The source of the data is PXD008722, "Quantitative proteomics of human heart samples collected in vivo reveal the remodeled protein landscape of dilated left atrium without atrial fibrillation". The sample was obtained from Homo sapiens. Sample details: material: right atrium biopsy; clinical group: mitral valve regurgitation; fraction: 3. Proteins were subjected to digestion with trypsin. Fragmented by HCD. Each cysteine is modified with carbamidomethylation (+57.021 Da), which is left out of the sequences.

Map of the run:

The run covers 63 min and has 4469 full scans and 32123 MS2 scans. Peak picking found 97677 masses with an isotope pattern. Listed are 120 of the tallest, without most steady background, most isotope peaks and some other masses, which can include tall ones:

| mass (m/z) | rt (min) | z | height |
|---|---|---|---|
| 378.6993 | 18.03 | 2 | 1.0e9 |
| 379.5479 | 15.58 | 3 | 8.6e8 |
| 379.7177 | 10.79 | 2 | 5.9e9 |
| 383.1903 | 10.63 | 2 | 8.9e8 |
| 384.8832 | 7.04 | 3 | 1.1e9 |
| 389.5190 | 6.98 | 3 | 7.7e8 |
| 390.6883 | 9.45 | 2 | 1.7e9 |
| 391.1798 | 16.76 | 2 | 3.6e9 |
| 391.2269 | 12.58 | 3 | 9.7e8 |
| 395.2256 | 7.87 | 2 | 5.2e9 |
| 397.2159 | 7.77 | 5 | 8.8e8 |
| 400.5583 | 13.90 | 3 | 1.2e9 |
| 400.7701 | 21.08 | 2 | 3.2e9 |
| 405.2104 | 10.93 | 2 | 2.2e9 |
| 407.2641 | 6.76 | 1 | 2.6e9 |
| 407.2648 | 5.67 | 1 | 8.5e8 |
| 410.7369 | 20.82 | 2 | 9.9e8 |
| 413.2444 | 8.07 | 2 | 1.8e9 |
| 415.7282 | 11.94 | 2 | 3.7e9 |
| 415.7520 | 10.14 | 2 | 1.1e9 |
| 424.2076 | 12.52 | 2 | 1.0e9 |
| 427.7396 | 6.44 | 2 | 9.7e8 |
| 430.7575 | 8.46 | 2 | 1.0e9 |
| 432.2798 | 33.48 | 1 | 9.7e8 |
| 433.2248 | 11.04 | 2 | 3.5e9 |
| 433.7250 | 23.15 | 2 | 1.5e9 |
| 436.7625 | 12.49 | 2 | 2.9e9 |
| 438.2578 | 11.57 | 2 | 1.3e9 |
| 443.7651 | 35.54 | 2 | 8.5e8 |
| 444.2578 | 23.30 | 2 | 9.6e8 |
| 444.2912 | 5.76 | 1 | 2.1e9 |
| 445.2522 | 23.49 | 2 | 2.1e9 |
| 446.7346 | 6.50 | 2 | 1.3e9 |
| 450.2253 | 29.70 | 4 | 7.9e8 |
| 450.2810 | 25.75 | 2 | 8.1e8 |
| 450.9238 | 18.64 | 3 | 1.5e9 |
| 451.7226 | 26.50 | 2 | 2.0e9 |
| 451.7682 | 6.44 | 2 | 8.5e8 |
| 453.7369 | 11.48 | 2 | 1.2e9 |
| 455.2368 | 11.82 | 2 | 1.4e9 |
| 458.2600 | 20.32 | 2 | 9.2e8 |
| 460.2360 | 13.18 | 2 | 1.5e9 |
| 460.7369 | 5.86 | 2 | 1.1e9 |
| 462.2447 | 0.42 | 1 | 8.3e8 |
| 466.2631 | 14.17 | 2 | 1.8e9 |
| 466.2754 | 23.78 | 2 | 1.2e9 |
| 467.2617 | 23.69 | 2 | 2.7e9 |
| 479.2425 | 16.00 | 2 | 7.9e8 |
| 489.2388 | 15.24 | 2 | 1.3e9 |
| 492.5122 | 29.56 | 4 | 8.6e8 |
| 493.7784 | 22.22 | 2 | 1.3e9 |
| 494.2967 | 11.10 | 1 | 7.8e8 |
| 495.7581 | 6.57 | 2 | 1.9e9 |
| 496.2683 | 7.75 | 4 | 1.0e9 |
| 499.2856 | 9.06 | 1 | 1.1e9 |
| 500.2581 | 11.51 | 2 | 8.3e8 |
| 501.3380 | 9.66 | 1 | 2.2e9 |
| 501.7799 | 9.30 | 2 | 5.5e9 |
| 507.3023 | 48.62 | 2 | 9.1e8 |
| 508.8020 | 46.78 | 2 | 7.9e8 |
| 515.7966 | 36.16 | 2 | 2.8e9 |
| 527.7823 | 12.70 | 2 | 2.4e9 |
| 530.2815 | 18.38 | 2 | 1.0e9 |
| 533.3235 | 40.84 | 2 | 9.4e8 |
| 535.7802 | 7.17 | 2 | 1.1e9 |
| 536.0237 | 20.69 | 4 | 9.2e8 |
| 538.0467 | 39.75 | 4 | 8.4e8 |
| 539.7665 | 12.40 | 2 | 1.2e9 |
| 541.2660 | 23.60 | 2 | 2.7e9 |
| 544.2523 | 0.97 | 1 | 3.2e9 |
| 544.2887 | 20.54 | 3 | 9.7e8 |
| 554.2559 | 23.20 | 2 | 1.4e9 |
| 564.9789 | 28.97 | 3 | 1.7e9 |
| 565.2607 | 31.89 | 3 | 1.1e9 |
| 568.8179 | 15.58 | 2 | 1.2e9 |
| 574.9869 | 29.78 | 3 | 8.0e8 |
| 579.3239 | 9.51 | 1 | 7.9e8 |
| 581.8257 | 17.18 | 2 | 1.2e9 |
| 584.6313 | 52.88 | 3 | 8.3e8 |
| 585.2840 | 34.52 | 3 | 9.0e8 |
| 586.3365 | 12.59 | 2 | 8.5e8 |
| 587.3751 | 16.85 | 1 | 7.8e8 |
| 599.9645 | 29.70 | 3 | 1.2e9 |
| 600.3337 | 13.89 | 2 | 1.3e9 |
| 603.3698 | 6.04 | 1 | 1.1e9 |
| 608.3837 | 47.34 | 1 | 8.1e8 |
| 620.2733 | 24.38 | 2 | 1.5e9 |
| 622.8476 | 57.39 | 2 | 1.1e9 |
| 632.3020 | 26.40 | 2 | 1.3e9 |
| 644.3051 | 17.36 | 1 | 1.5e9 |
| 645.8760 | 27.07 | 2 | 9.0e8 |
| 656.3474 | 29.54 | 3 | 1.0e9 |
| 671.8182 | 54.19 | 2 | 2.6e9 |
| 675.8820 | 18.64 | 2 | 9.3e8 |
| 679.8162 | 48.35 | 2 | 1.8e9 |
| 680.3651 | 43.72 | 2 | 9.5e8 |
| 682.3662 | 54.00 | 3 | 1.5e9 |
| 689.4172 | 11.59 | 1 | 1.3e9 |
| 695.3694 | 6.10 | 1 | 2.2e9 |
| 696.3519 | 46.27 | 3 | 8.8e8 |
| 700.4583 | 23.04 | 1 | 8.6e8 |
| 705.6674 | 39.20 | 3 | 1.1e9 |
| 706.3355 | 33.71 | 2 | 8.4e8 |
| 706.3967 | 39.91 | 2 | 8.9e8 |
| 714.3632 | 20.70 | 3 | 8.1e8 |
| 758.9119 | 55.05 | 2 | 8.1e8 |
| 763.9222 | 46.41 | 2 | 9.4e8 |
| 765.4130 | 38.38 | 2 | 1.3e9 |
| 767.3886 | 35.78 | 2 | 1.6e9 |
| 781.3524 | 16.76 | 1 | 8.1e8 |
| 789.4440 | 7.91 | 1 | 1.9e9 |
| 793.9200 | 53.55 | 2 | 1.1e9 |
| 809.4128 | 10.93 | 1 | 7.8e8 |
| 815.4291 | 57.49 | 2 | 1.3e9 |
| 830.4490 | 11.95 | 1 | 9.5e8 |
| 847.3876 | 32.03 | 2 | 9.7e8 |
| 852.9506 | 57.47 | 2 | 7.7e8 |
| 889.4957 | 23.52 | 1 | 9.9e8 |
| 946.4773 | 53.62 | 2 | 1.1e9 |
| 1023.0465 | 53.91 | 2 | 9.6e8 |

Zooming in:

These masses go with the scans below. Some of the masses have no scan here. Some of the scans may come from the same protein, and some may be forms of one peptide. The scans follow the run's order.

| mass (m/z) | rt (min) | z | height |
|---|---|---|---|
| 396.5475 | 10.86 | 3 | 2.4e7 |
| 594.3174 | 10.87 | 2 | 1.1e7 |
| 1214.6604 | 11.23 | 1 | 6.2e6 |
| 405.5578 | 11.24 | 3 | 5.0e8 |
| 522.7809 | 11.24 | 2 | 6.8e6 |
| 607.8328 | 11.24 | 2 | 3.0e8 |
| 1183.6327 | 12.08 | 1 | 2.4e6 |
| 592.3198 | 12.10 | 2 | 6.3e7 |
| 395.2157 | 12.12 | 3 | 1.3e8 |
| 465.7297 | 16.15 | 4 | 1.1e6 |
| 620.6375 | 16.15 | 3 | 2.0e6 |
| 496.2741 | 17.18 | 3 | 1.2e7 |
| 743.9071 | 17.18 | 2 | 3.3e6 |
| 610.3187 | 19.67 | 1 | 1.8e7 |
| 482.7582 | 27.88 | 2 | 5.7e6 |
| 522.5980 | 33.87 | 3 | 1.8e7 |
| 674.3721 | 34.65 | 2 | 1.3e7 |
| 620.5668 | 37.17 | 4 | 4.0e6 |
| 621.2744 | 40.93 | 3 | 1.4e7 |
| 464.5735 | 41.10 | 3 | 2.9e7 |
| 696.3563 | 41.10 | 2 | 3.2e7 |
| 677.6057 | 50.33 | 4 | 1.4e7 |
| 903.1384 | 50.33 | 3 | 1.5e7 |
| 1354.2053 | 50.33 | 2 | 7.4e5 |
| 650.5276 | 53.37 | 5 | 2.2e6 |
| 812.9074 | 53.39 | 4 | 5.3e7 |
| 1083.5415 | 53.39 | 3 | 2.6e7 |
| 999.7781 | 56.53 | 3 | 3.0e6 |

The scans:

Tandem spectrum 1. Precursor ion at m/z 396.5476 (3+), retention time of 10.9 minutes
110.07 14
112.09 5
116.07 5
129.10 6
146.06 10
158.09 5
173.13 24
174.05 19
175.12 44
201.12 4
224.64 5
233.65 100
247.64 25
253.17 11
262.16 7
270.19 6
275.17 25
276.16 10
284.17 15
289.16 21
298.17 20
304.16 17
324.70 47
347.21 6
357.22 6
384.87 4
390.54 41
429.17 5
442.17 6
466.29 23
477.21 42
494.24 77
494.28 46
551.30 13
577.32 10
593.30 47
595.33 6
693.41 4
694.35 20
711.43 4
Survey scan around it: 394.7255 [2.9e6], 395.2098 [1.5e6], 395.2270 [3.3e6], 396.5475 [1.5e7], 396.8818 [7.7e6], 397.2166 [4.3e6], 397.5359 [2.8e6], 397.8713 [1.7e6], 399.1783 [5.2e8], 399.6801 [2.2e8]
Best hit: LRSHTVW[Trp->Kynurenin]ER
P(correct): 0.90
Other candidates: none
From: Myomesin-2 (MYOM2, P54296)
Interpreted peaks:
494.24 y3
593.30 y4
494.28 b4
175.12 y1
477.21 y3-NH3
390.54 parent-H2O+++
247.64 b4++
173.13 internal-TV-CO
466.29 a4
289.16 b5-H2O++
298.17 b5++
694.35 y5
304.16 y2
110.07 Imm-H
253.17 b2-NH3
577.32 b5-H2O
357.22 b3
270.19 b2
595.33 b5
112.09 Imm-R-NH3
158.09 y1-NH3
201.12 internal-TV

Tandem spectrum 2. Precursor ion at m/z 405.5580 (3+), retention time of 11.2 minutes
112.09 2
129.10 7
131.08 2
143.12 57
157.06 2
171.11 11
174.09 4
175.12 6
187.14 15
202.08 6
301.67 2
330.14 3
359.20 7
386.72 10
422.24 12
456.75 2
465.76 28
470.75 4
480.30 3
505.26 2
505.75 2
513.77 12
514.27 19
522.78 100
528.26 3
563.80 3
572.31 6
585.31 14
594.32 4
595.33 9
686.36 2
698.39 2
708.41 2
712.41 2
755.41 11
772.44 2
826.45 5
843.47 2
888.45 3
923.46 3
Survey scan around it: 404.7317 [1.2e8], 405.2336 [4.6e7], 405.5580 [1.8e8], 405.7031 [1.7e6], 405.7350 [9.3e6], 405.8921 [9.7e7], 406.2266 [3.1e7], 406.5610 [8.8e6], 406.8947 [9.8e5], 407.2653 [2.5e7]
Best hit: AVNSAGISRPSR
P(correct): 0.99
Other candidates: none
From: Myomesin-2 (MYOM2, P54296)
Interpreted peaks:
522.78 y10++
143.12 a2
465.76 y9++
514.27 y10-NH3++
585.31 y5-NH3
513.77 y10-H2O++
422.24 y8++
755.41 y7-NH3
171.11 b2
386.72 y7++
359.20 y3
572.31 y11++
175.12 y1
202.08 internal-NS
826.45 y8-NH3
174.09 internal-NS-CO
563.80 y11-NH3++
330.14 internal-NSAG
772.44 y7
301.67 y5++
112.09 Imm-R-NH3
698.39 y6-NH3
843.47 y8
456.75 y9-H2O++

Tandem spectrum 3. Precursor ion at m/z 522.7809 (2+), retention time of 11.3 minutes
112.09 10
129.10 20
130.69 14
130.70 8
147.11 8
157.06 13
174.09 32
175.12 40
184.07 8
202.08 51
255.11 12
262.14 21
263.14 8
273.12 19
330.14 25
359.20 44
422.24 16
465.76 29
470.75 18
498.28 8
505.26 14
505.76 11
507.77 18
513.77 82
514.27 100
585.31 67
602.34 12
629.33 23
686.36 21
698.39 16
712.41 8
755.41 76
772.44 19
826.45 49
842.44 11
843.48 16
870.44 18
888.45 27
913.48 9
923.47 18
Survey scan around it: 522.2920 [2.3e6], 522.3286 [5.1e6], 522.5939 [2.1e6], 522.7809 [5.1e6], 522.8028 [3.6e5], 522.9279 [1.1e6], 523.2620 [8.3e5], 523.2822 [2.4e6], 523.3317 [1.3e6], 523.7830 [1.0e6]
Compared with scan 2, this peptide measures about 170.10 Da lighter. The two peak together, so the shorter may have broken off the longer in the ion source. Recurring here: scan 2's y1, y3, y7, y8, y8++ and y9++.
Best hit: NSAGISRPSR
P(correct): 0.99
Other candidates: none
From: Myomesin-2 (MYOM2, P54296)
Interpreted peaks:
514.27 parent-NH3++
513.77 parent-H2O++
755.41 y7-NH3
585.31 y5-NH3
202.08 b2
826.45 y8-NH3
359.20 y3
175.12 y1
174.09 a2
465.76 y9++
330.14 b4
686.36 b7
273.12 b3
772.44 y7
870.44 b9
843.48 y8
422.24 y8++
698.39 y6-NH3
255.11 b3-H2O
602.34 y5
842.44 a9
112.09 Imm-R-NH3
913.48 y9-NH3
184.07 b2-H2O
498.28 y4-NH3

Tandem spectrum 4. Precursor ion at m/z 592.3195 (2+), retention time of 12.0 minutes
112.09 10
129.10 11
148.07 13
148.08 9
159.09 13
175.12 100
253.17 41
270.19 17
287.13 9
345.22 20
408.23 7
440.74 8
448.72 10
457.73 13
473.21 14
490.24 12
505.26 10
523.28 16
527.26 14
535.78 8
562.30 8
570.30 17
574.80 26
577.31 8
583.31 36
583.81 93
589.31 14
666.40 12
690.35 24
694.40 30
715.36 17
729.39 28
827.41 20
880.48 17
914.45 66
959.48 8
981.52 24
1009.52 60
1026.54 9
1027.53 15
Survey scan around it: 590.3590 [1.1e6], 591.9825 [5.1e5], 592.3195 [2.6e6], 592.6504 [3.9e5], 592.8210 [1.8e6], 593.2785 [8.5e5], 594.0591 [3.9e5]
Against scan 1, the neutral mass is about 4.00 Da lighter. Recurring here: that scan's b2 and y1. Moved by the same mass: scan 1's y3 to 490.24, y4 to 589.31, y5 to 690.35.
Best hit: LRSHTVWER
P(correct): 0.99
Other candidates: none
From: Myomesin-2 (MYOM2, P54296)
Interpreted peaks:
175.12 y1
583.81 parent-NH3++
914.45 y7
1009.52 b8
253.17 b2-NH3
583.31 parent-H2O++
694.40 b6
690.35 y5
981.52 a8
827.41 y6
270.19 b2
880.48 b7
527.26 y8-NH3++
473.21 y3-NH3
589.31 y4
159.09 Imm-W
457.73 y7++
666.40 a6
490.24 y3
448.72 y7-H2O++
112.09 Imm-R-NH3
505.26 b8++
287.13 y2-NH3
535.78 y8++
577.31 b5-H2O
440.74 b7++

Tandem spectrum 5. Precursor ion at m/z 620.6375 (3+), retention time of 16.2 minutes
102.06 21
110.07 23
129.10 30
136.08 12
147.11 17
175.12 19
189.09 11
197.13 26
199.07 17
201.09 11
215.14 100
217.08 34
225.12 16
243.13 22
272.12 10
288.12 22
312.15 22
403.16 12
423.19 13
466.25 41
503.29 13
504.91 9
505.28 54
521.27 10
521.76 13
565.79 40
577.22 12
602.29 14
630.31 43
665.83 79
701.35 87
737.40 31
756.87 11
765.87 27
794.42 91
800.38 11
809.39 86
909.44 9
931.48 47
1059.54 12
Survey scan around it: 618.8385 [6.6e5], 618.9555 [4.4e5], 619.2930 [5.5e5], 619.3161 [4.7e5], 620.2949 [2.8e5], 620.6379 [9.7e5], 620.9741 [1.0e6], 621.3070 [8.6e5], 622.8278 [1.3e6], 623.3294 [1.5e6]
Best hit: ELSEAAEAQHGPHSAVAR
P(correct): 0.99
Other candidates: none
From: Syntaxin-11 (STX11, O75558)
Interpreted peaks:
215.14 a2
794.42 y8
701.35 y14++
809.39 y16++
665.83 y13++
931.48 y9
630.31 y12++
466.25 y9++
565.79 y11++
217.08 internal-SE
737.40 y7
765.87 y15++
110.07 Imm-H
288.12 internal-SEA
312.15 b3-H2O
243.13 b2
102.06 a1
175.12 y1
199.07 internal-SE-H2O
225.12 b2-H2O
521.76 y10-NH3++
503.29 y5
1059.54 y10
756.87 y15-H2O++
800.38 y16-H2O++
201.09 internal-EA
189.09 internal-SE-CO
521.27 y10-H2O++
272.12 internal-EAA

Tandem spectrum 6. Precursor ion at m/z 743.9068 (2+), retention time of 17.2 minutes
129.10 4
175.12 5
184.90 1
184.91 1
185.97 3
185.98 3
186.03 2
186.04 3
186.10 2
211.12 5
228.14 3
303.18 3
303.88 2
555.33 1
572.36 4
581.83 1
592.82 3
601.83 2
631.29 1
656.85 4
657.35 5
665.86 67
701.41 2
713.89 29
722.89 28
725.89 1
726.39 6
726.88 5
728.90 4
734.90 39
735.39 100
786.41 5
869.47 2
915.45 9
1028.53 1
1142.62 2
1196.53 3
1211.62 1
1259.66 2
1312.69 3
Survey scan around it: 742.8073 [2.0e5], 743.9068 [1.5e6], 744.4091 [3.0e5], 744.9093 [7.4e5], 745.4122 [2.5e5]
Best hit: ARISASAEELRQR
P(correct): 0.99
Other candidates: none
From: Apolipoprotein A-IV (APOA4, P06727)
Interpreted peaks:
735.39 parent-NH3++
734.90 parent-H2O++
915.45 b9
786.41 b8
175.12 y1
657.35 b12++ M+1
211.12 b2-NH3
572.36 y4
656.85 b12++
592.82 b11++
228.14 b2
303.18 y2
1312.69 b12
1259.66 y11
701.41 y5
555.33 y4-NH3
1028.53 b10

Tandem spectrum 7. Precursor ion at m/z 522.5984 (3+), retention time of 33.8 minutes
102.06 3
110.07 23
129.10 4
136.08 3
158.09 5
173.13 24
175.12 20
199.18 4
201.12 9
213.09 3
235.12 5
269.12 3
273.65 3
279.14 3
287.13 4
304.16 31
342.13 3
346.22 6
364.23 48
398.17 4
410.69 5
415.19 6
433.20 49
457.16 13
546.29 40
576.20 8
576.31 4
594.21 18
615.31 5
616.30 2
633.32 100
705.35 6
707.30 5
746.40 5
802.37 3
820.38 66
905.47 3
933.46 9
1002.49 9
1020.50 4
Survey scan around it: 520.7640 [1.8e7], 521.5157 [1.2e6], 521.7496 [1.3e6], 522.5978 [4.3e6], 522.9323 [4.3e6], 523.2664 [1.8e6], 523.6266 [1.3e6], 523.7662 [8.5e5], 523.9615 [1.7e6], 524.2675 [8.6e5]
Best hit: LIHPDEDISLEER
P(correct): 0.99
Other candidates: none
From: BUB3-interacting and GLEBS motif-containing protein ZNF207 (ZNF207, O43670)
Interpreted peaks:
633.32 y5
820.38 b7
433.20 y3
364.23 b3
546.29 y4
304.16 y2
173.13 internal-IS-CO
110.07 Imm-H
175.12 y1
457.16 internal-PDED
201.12 internal-IS
933.46 b8
1002.49 b9-H2O
705.35 b6
346.22 b3-H2O
415.19 y3-H2O
615.31 y5-H2O
410.69 b7++
746.40 y6
158.09 y1-NH3
235.12 internal-HP
199.18 a2
287.13 y2-NH3
576.31 b5
1020.50 b9
905.47 a8
273.65 y4++
102.06 Imm-E
213.09 internal-PD
802.37 b7-H2O
342.13 internal-PDE

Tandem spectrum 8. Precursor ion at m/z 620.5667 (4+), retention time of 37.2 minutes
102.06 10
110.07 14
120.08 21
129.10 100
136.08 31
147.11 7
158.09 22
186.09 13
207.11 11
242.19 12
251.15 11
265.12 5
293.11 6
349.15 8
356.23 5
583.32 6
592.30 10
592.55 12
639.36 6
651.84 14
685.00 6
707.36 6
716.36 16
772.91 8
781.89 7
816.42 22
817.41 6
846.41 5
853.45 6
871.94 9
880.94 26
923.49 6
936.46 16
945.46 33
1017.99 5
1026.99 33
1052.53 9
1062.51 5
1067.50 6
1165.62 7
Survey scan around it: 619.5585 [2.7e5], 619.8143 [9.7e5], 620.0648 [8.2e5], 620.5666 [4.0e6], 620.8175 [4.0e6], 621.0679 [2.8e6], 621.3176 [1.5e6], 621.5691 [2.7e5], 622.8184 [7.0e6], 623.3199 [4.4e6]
Best hit: LHIQFFEADEQHKHVEAELR isolated at M+3
P(correct): 0.45
Other candidates: none
From: Protein phosphatase 1 regulatory subunit 21 (PPP1R21, Q6ZMI0), if the peptide is right
Interpreted peaks:
880.94 b14++
158.09 y1-NH3
120.08 Imm-F
110.07 Imm-H
251.15 b2
102.06 Imm-E
871.94 b14-H2O++
639.36 b5
853.45 y7

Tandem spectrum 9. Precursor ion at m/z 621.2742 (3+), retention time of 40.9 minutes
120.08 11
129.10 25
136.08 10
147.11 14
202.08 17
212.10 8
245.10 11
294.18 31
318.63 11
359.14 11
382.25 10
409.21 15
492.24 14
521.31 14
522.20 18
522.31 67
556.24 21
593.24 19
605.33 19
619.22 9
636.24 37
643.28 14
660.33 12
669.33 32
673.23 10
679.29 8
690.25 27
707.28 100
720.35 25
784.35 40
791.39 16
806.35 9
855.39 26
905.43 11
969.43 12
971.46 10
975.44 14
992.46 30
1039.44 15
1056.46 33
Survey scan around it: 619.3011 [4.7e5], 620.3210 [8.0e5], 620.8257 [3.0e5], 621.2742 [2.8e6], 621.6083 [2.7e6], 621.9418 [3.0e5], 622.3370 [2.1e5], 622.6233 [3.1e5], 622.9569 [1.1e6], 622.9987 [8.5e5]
Best hit: not identified

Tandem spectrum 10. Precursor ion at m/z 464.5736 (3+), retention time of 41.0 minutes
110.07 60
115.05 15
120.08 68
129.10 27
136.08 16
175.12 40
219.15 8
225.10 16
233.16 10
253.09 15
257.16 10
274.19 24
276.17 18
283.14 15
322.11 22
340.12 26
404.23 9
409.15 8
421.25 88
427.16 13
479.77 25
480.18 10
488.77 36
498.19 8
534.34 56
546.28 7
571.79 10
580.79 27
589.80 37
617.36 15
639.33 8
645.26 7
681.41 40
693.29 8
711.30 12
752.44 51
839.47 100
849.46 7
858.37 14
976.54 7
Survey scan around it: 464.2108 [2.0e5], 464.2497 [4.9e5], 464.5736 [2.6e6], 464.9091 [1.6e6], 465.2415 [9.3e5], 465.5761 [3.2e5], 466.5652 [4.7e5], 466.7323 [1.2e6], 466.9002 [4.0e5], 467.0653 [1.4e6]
Best hit: GGVSDHSAFLFVR
P(correct): 0.99
Other candidates: none
From: Myomesin-2 (MYOM2, P54296)
Interpreted peaks:
839.47 y7
421.25 y3
120.08 Imm-F
110.07 Imm-H
534.34 y4
752.44 y6
175.12 y1
681.41 y5
589.80 y10++
488.77 y8++
580.79 y10-H2O++
340.12 internal-SDH
479.77 y8-H2O++
274.19 y2
322.11 internal-SDH-H2O
225.10 internal-HS
253.09 internal-DH
115.05 b2
858.37 b9
427.16 internal-SDHS
711.30 b8
257.16 y2-NH3
404.23 y3-NH3
693.29 b8-H2O
639.33 y11++
976.54 y8
546.28 y9++

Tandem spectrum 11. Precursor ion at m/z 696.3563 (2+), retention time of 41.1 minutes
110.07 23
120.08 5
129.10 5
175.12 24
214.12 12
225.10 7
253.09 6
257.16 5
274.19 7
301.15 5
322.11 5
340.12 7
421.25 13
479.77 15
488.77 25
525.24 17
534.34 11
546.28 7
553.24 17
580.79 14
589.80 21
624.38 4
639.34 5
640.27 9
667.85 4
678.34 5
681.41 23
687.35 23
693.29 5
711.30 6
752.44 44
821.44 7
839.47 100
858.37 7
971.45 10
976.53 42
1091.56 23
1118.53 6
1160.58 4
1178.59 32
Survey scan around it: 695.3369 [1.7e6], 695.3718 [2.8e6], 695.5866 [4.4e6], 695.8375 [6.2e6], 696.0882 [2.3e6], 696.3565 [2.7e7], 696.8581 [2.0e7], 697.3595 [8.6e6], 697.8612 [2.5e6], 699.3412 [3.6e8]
Same neutral mass as scan 10, at another charge and at about the same time. Shared peaks include scan 10's y5, y6, y7, y8, y8++, y9++, y10++ and y11++.
Best hit: GGVSDHSAFLFVR
P(correct): 0.99
Other candidates: none
From: Myomesin-2 (MYOM2, P54296)
Interpreted peaks:
839.47 y7
752.44 y6
976.53 y8
1178.59 y10
488.77 y8++
175.12 y1
110.07 Imm-H
1091.56 y9
681.41 y5
687.35 parent-H2O++
589.80 y10++
553.24 b6
525.24 a6
479.77 y8-H2O++
580.79 y10-H2O++
421.25 y3
214.12 b3
534.34 y4
971.45 b10
640.27 b7
225.10 internal-HS
858.37 b9
546.28 y9++
340.12 internal-SDH
274.19 y2
1118.53 b11
253.09 internal-DH
711.30 b8
257.16 y2-NH3
301.15 b4
639.34 y11++
693.29 b8-H2O
322.11 internal-SDH-H2O
120.08 Imm-F
1160.58 y10-H2O
667.85 y12++

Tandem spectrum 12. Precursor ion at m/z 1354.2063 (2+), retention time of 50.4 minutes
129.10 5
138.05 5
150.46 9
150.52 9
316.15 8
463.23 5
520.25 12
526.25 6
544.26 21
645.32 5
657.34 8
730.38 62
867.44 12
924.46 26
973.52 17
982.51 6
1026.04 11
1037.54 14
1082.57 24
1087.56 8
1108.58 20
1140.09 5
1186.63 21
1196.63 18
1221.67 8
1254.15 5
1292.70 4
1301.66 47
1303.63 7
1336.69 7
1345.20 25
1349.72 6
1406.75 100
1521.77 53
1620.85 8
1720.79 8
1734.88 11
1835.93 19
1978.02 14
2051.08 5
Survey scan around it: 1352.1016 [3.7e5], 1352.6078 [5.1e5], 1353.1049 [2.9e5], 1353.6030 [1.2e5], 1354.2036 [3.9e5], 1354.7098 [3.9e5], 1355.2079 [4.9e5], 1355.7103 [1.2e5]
Best hit: SLDLDISKTNVN[Deamidated]GGAIALGHPLGGSGSR
P(correct): 0.99
Other candidates: none
From: 3-ketoacyl-CoA thiolase, mitochondrial (ACAA2, P42765)
Interpreted peaks:
1406.75 y16
730.38 y8
1521.77 y17
1301.66 b12
924.46 y10
1345.20 parent-H2O++
1082.57 y23++
544.26 b5
1186.63 b11
1108.58 y12
1835.93 y20
1196.63 y25++
973.52 b9
1978.02 b20
1037.54 y11
520.25 y6
867.44 y9
1734.88 y19
1026.04 y22++
316.15 b3
657.34 b6
1087.56 b10
1620.85 y18
1221.67 y13
526.25 b5-H2O
982.51 y21++
1349.72 y15
1140.09 y24++
1254.15 y26++
463.23 y5
1292.70 y14

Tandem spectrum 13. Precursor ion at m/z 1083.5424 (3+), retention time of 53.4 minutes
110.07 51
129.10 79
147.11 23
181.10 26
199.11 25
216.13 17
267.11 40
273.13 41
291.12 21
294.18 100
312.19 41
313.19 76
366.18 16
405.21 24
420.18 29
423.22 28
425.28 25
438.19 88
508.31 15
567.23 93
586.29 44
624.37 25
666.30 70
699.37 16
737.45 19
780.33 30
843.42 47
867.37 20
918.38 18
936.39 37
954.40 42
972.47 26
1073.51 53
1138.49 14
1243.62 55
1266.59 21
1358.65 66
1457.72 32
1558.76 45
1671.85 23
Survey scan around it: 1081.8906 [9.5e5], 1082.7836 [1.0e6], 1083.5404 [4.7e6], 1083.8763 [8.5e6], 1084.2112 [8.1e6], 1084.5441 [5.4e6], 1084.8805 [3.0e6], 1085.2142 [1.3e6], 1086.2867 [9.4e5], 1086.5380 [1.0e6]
Best hit: NWHEVNSSPSKPTILTVDGLTEGSLYEFK
P(correct): 0.99
Other candidates: none
From: Myomesin-2 (MYOM2, P54296)
Interpreted peaks:
294.18 y2
567.23 b4
438.19 b3
129.10 y1-H2O
313.19 internal-PSK
666.30 b5
1358.65 y12
1243.62 y11
1073.51 y9
110.07 Imm-H
843.42 y7
1558.76 y14
586.29 y4
954.40 b8
312.19 internal-PTI
273.13 a2
267.11 internal-HE
936.39 b8-H2O
1457.72 y13
780.33 b6
420.18 b3-H2O
423.22 y3
181.10 internal-PT-H2O
972.47 y8
425.28 internal-PTIL
199.11 internal-PT
624.37 internal-PSKPTI
405.21 y3-H2O
1671.85 y15
147.11 y1
1266.59 b11
867.37 b7
216.13 internal-SK
699.37 y5
366.18 internal-HEV
1138.49 b10

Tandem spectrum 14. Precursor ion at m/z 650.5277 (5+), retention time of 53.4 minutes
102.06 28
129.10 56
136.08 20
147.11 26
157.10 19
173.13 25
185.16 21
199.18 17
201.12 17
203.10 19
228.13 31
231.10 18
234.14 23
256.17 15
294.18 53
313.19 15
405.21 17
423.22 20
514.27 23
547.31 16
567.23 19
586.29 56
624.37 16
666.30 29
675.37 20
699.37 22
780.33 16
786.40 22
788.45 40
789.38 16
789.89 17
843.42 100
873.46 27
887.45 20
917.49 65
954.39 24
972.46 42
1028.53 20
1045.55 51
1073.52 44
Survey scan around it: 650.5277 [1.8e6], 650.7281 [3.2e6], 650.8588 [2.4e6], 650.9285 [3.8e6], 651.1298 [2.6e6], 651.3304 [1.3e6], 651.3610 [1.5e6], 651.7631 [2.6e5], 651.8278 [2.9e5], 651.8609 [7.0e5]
The same neutral mass as scan 13, at another charge and at about the same time. Shared peaks include scan 13's y1, y2, y3, y4, y5, y7, y8 and y9.
Best hit: NWHEVNSSPSKPTILTVDGLTEGSLYEFK
P(correct): 0.99
Other candidates: none
From: Myomesin-2 (MYOM2, P54296)
Interpreted peaks:
843.42 y7
586.29 y4
129.10 y1-H2O
294.18 y2
1073.52 y9
972.46 y8
666.30 b5
102.06 Imm-E
147.11 y1
173.13 internal-TV-CO
699.37 y5
786.40 y6
423.22 y3
136.08 Imm-Y
887.45 b16-H2O++
203.10 internal-TE-CO
567.23 b4
231.10 internal-TE
789.89 b14++ M+1
405.21 y3-H2O
201.12 internal-TV
624.37 internal-PSKPTI
789.38 b14++
313.19 internal-PSK

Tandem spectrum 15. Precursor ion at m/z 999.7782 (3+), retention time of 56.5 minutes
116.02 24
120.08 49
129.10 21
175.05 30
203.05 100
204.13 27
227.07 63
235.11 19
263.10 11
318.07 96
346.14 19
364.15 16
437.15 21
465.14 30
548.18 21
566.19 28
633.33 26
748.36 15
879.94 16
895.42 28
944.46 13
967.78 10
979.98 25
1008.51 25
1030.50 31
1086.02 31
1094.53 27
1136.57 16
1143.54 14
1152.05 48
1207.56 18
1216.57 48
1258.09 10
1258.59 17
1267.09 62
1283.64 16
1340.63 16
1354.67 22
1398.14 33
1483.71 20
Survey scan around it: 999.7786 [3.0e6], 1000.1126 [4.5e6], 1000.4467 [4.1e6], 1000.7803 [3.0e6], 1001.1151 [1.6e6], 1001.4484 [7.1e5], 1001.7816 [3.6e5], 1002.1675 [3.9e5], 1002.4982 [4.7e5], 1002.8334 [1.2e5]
Best hit: [Acetyl]-CDFTEDQTAEFKEAFQLFDRTGDGK
P(correct): 0.99
Other candidates: none
From: Myosin light polypeptide 6 (MYL6, P60660)
Interpreted peaks:
203.05 b1
318.07 b2
1267.09 y22++
120.08 Imm-F
1152.05 y20++
1216.57 y21++
1398.14 y24++
1030.50 y18++
1086.02 y19-NH3++
175.05 a1
465.14 b3
566.19 b4
895.42 y8
1094.53 y19++
204.13 y2
633.33 y6
1008.51 y9
979.98 y17++
1354.67 y12
548.18 b4-H2O
437.15 a3
129.10 y1-H2O
1483.71 y13
346.14 internal-DFT-H2O
235.11 internal-DF-CO
1207.56 y21-H2O++
1258.59 y22-NH3++
364.15 internal-DFT
1283.64 y11
1340.63 y23++
879.94 y15++
1136.57 y10
748.36 y7
1143.54 y20-NH3++
944.46 y16++
263.10 internal-DF
1258.09 y22-H2O++

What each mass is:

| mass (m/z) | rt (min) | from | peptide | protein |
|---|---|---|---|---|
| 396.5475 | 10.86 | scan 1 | LRSHTVW[Trp->Kynurenin]ER | MYOM2 |
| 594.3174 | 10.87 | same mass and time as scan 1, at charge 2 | LRSHTVW[Trp->Kynurenin]ER | MYOM2 |
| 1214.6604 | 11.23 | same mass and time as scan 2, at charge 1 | AVNSAGISRPSR | MYOM2 |
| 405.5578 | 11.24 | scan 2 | AVNSAGISRPSR | MYOM2 |
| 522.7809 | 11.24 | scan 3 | NSAGISRPSR | MYOM2 |
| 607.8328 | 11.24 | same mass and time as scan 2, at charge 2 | AVNSAGISRPSR | MYOM2 |
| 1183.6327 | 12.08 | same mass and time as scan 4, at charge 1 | LRSHTVWER | MYOM2 |
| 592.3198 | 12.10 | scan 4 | LRSHTVWER | MYOM2 |
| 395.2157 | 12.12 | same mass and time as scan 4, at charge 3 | LRSHTVWER | MYOM2 |
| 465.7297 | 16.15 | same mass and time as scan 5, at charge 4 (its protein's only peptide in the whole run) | ELSEAAEAQHGPHSAVAR | STX11 (rests on one peptide) |
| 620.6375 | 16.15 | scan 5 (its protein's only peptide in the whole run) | ELSEAAEAQHGPHSAVAR | STX11 (rests on one peptide) |
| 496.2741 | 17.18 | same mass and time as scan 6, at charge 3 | ARISASAEELRQR | APOA4 |
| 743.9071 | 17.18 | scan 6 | ARISASAEELRQR | APOA4 |
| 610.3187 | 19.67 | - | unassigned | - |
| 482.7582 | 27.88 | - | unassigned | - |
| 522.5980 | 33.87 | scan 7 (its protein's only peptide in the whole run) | LIHPDEDISLEER | ZNF207 (rests on one peptide) |
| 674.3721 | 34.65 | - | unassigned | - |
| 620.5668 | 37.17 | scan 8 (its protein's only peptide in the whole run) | LHIQFFEADEQHKHVEAELR isolated at M+3 (only a guess) | PPP1R21, if the peptide is right (rests on one peptide) |
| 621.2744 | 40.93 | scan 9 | unassigned | - |
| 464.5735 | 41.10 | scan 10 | GGVSDHSAFLFVR | MYOM2 |
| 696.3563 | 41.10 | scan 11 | GGVSDHSAFLFVR | MYOM2 |
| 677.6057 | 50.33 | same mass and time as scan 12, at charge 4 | SLDLDISKTNVN[Deamidated]GGAIALGHPLGGSGSR | ACAA2 |
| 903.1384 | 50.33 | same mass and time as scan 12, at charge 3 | SLDLDISKTNVN[Deamidated]GGAIALGHPLGGSGSR | ACAA2 |
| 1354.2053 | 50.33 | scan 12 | SLDLDISKTNVN[Deamidated]GGAIALGHPLGGSGSR | ACAA2 |
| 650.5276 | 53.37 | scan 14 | NWHEVNSSPSKPTILTVDGLTEGSLYEFK | MYOM2 |
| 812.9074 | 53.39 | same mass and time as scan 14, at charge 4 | NWHEVNSSPSKPTILTVDGLTEGSLYEFK | MYOM2 |
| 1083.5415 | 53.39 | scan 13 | NWHEVNSSPSKPTILTVDGLTEGSLYEFK | MYOM2 |
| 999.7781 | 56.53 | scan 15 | [Acetyl]-CDFTEDQTAEFKEAFQLFDRTGDGK | MYL6 |

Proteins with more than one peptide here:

- Scans 1, 2, 3, 4, 10, 11, 13 and 14: 5 peptides of Myomesin-2 (MYOM2, P54296). These scans cover residues 160-168, 361-373, 459-470 and 756-784 of its 1465 residues.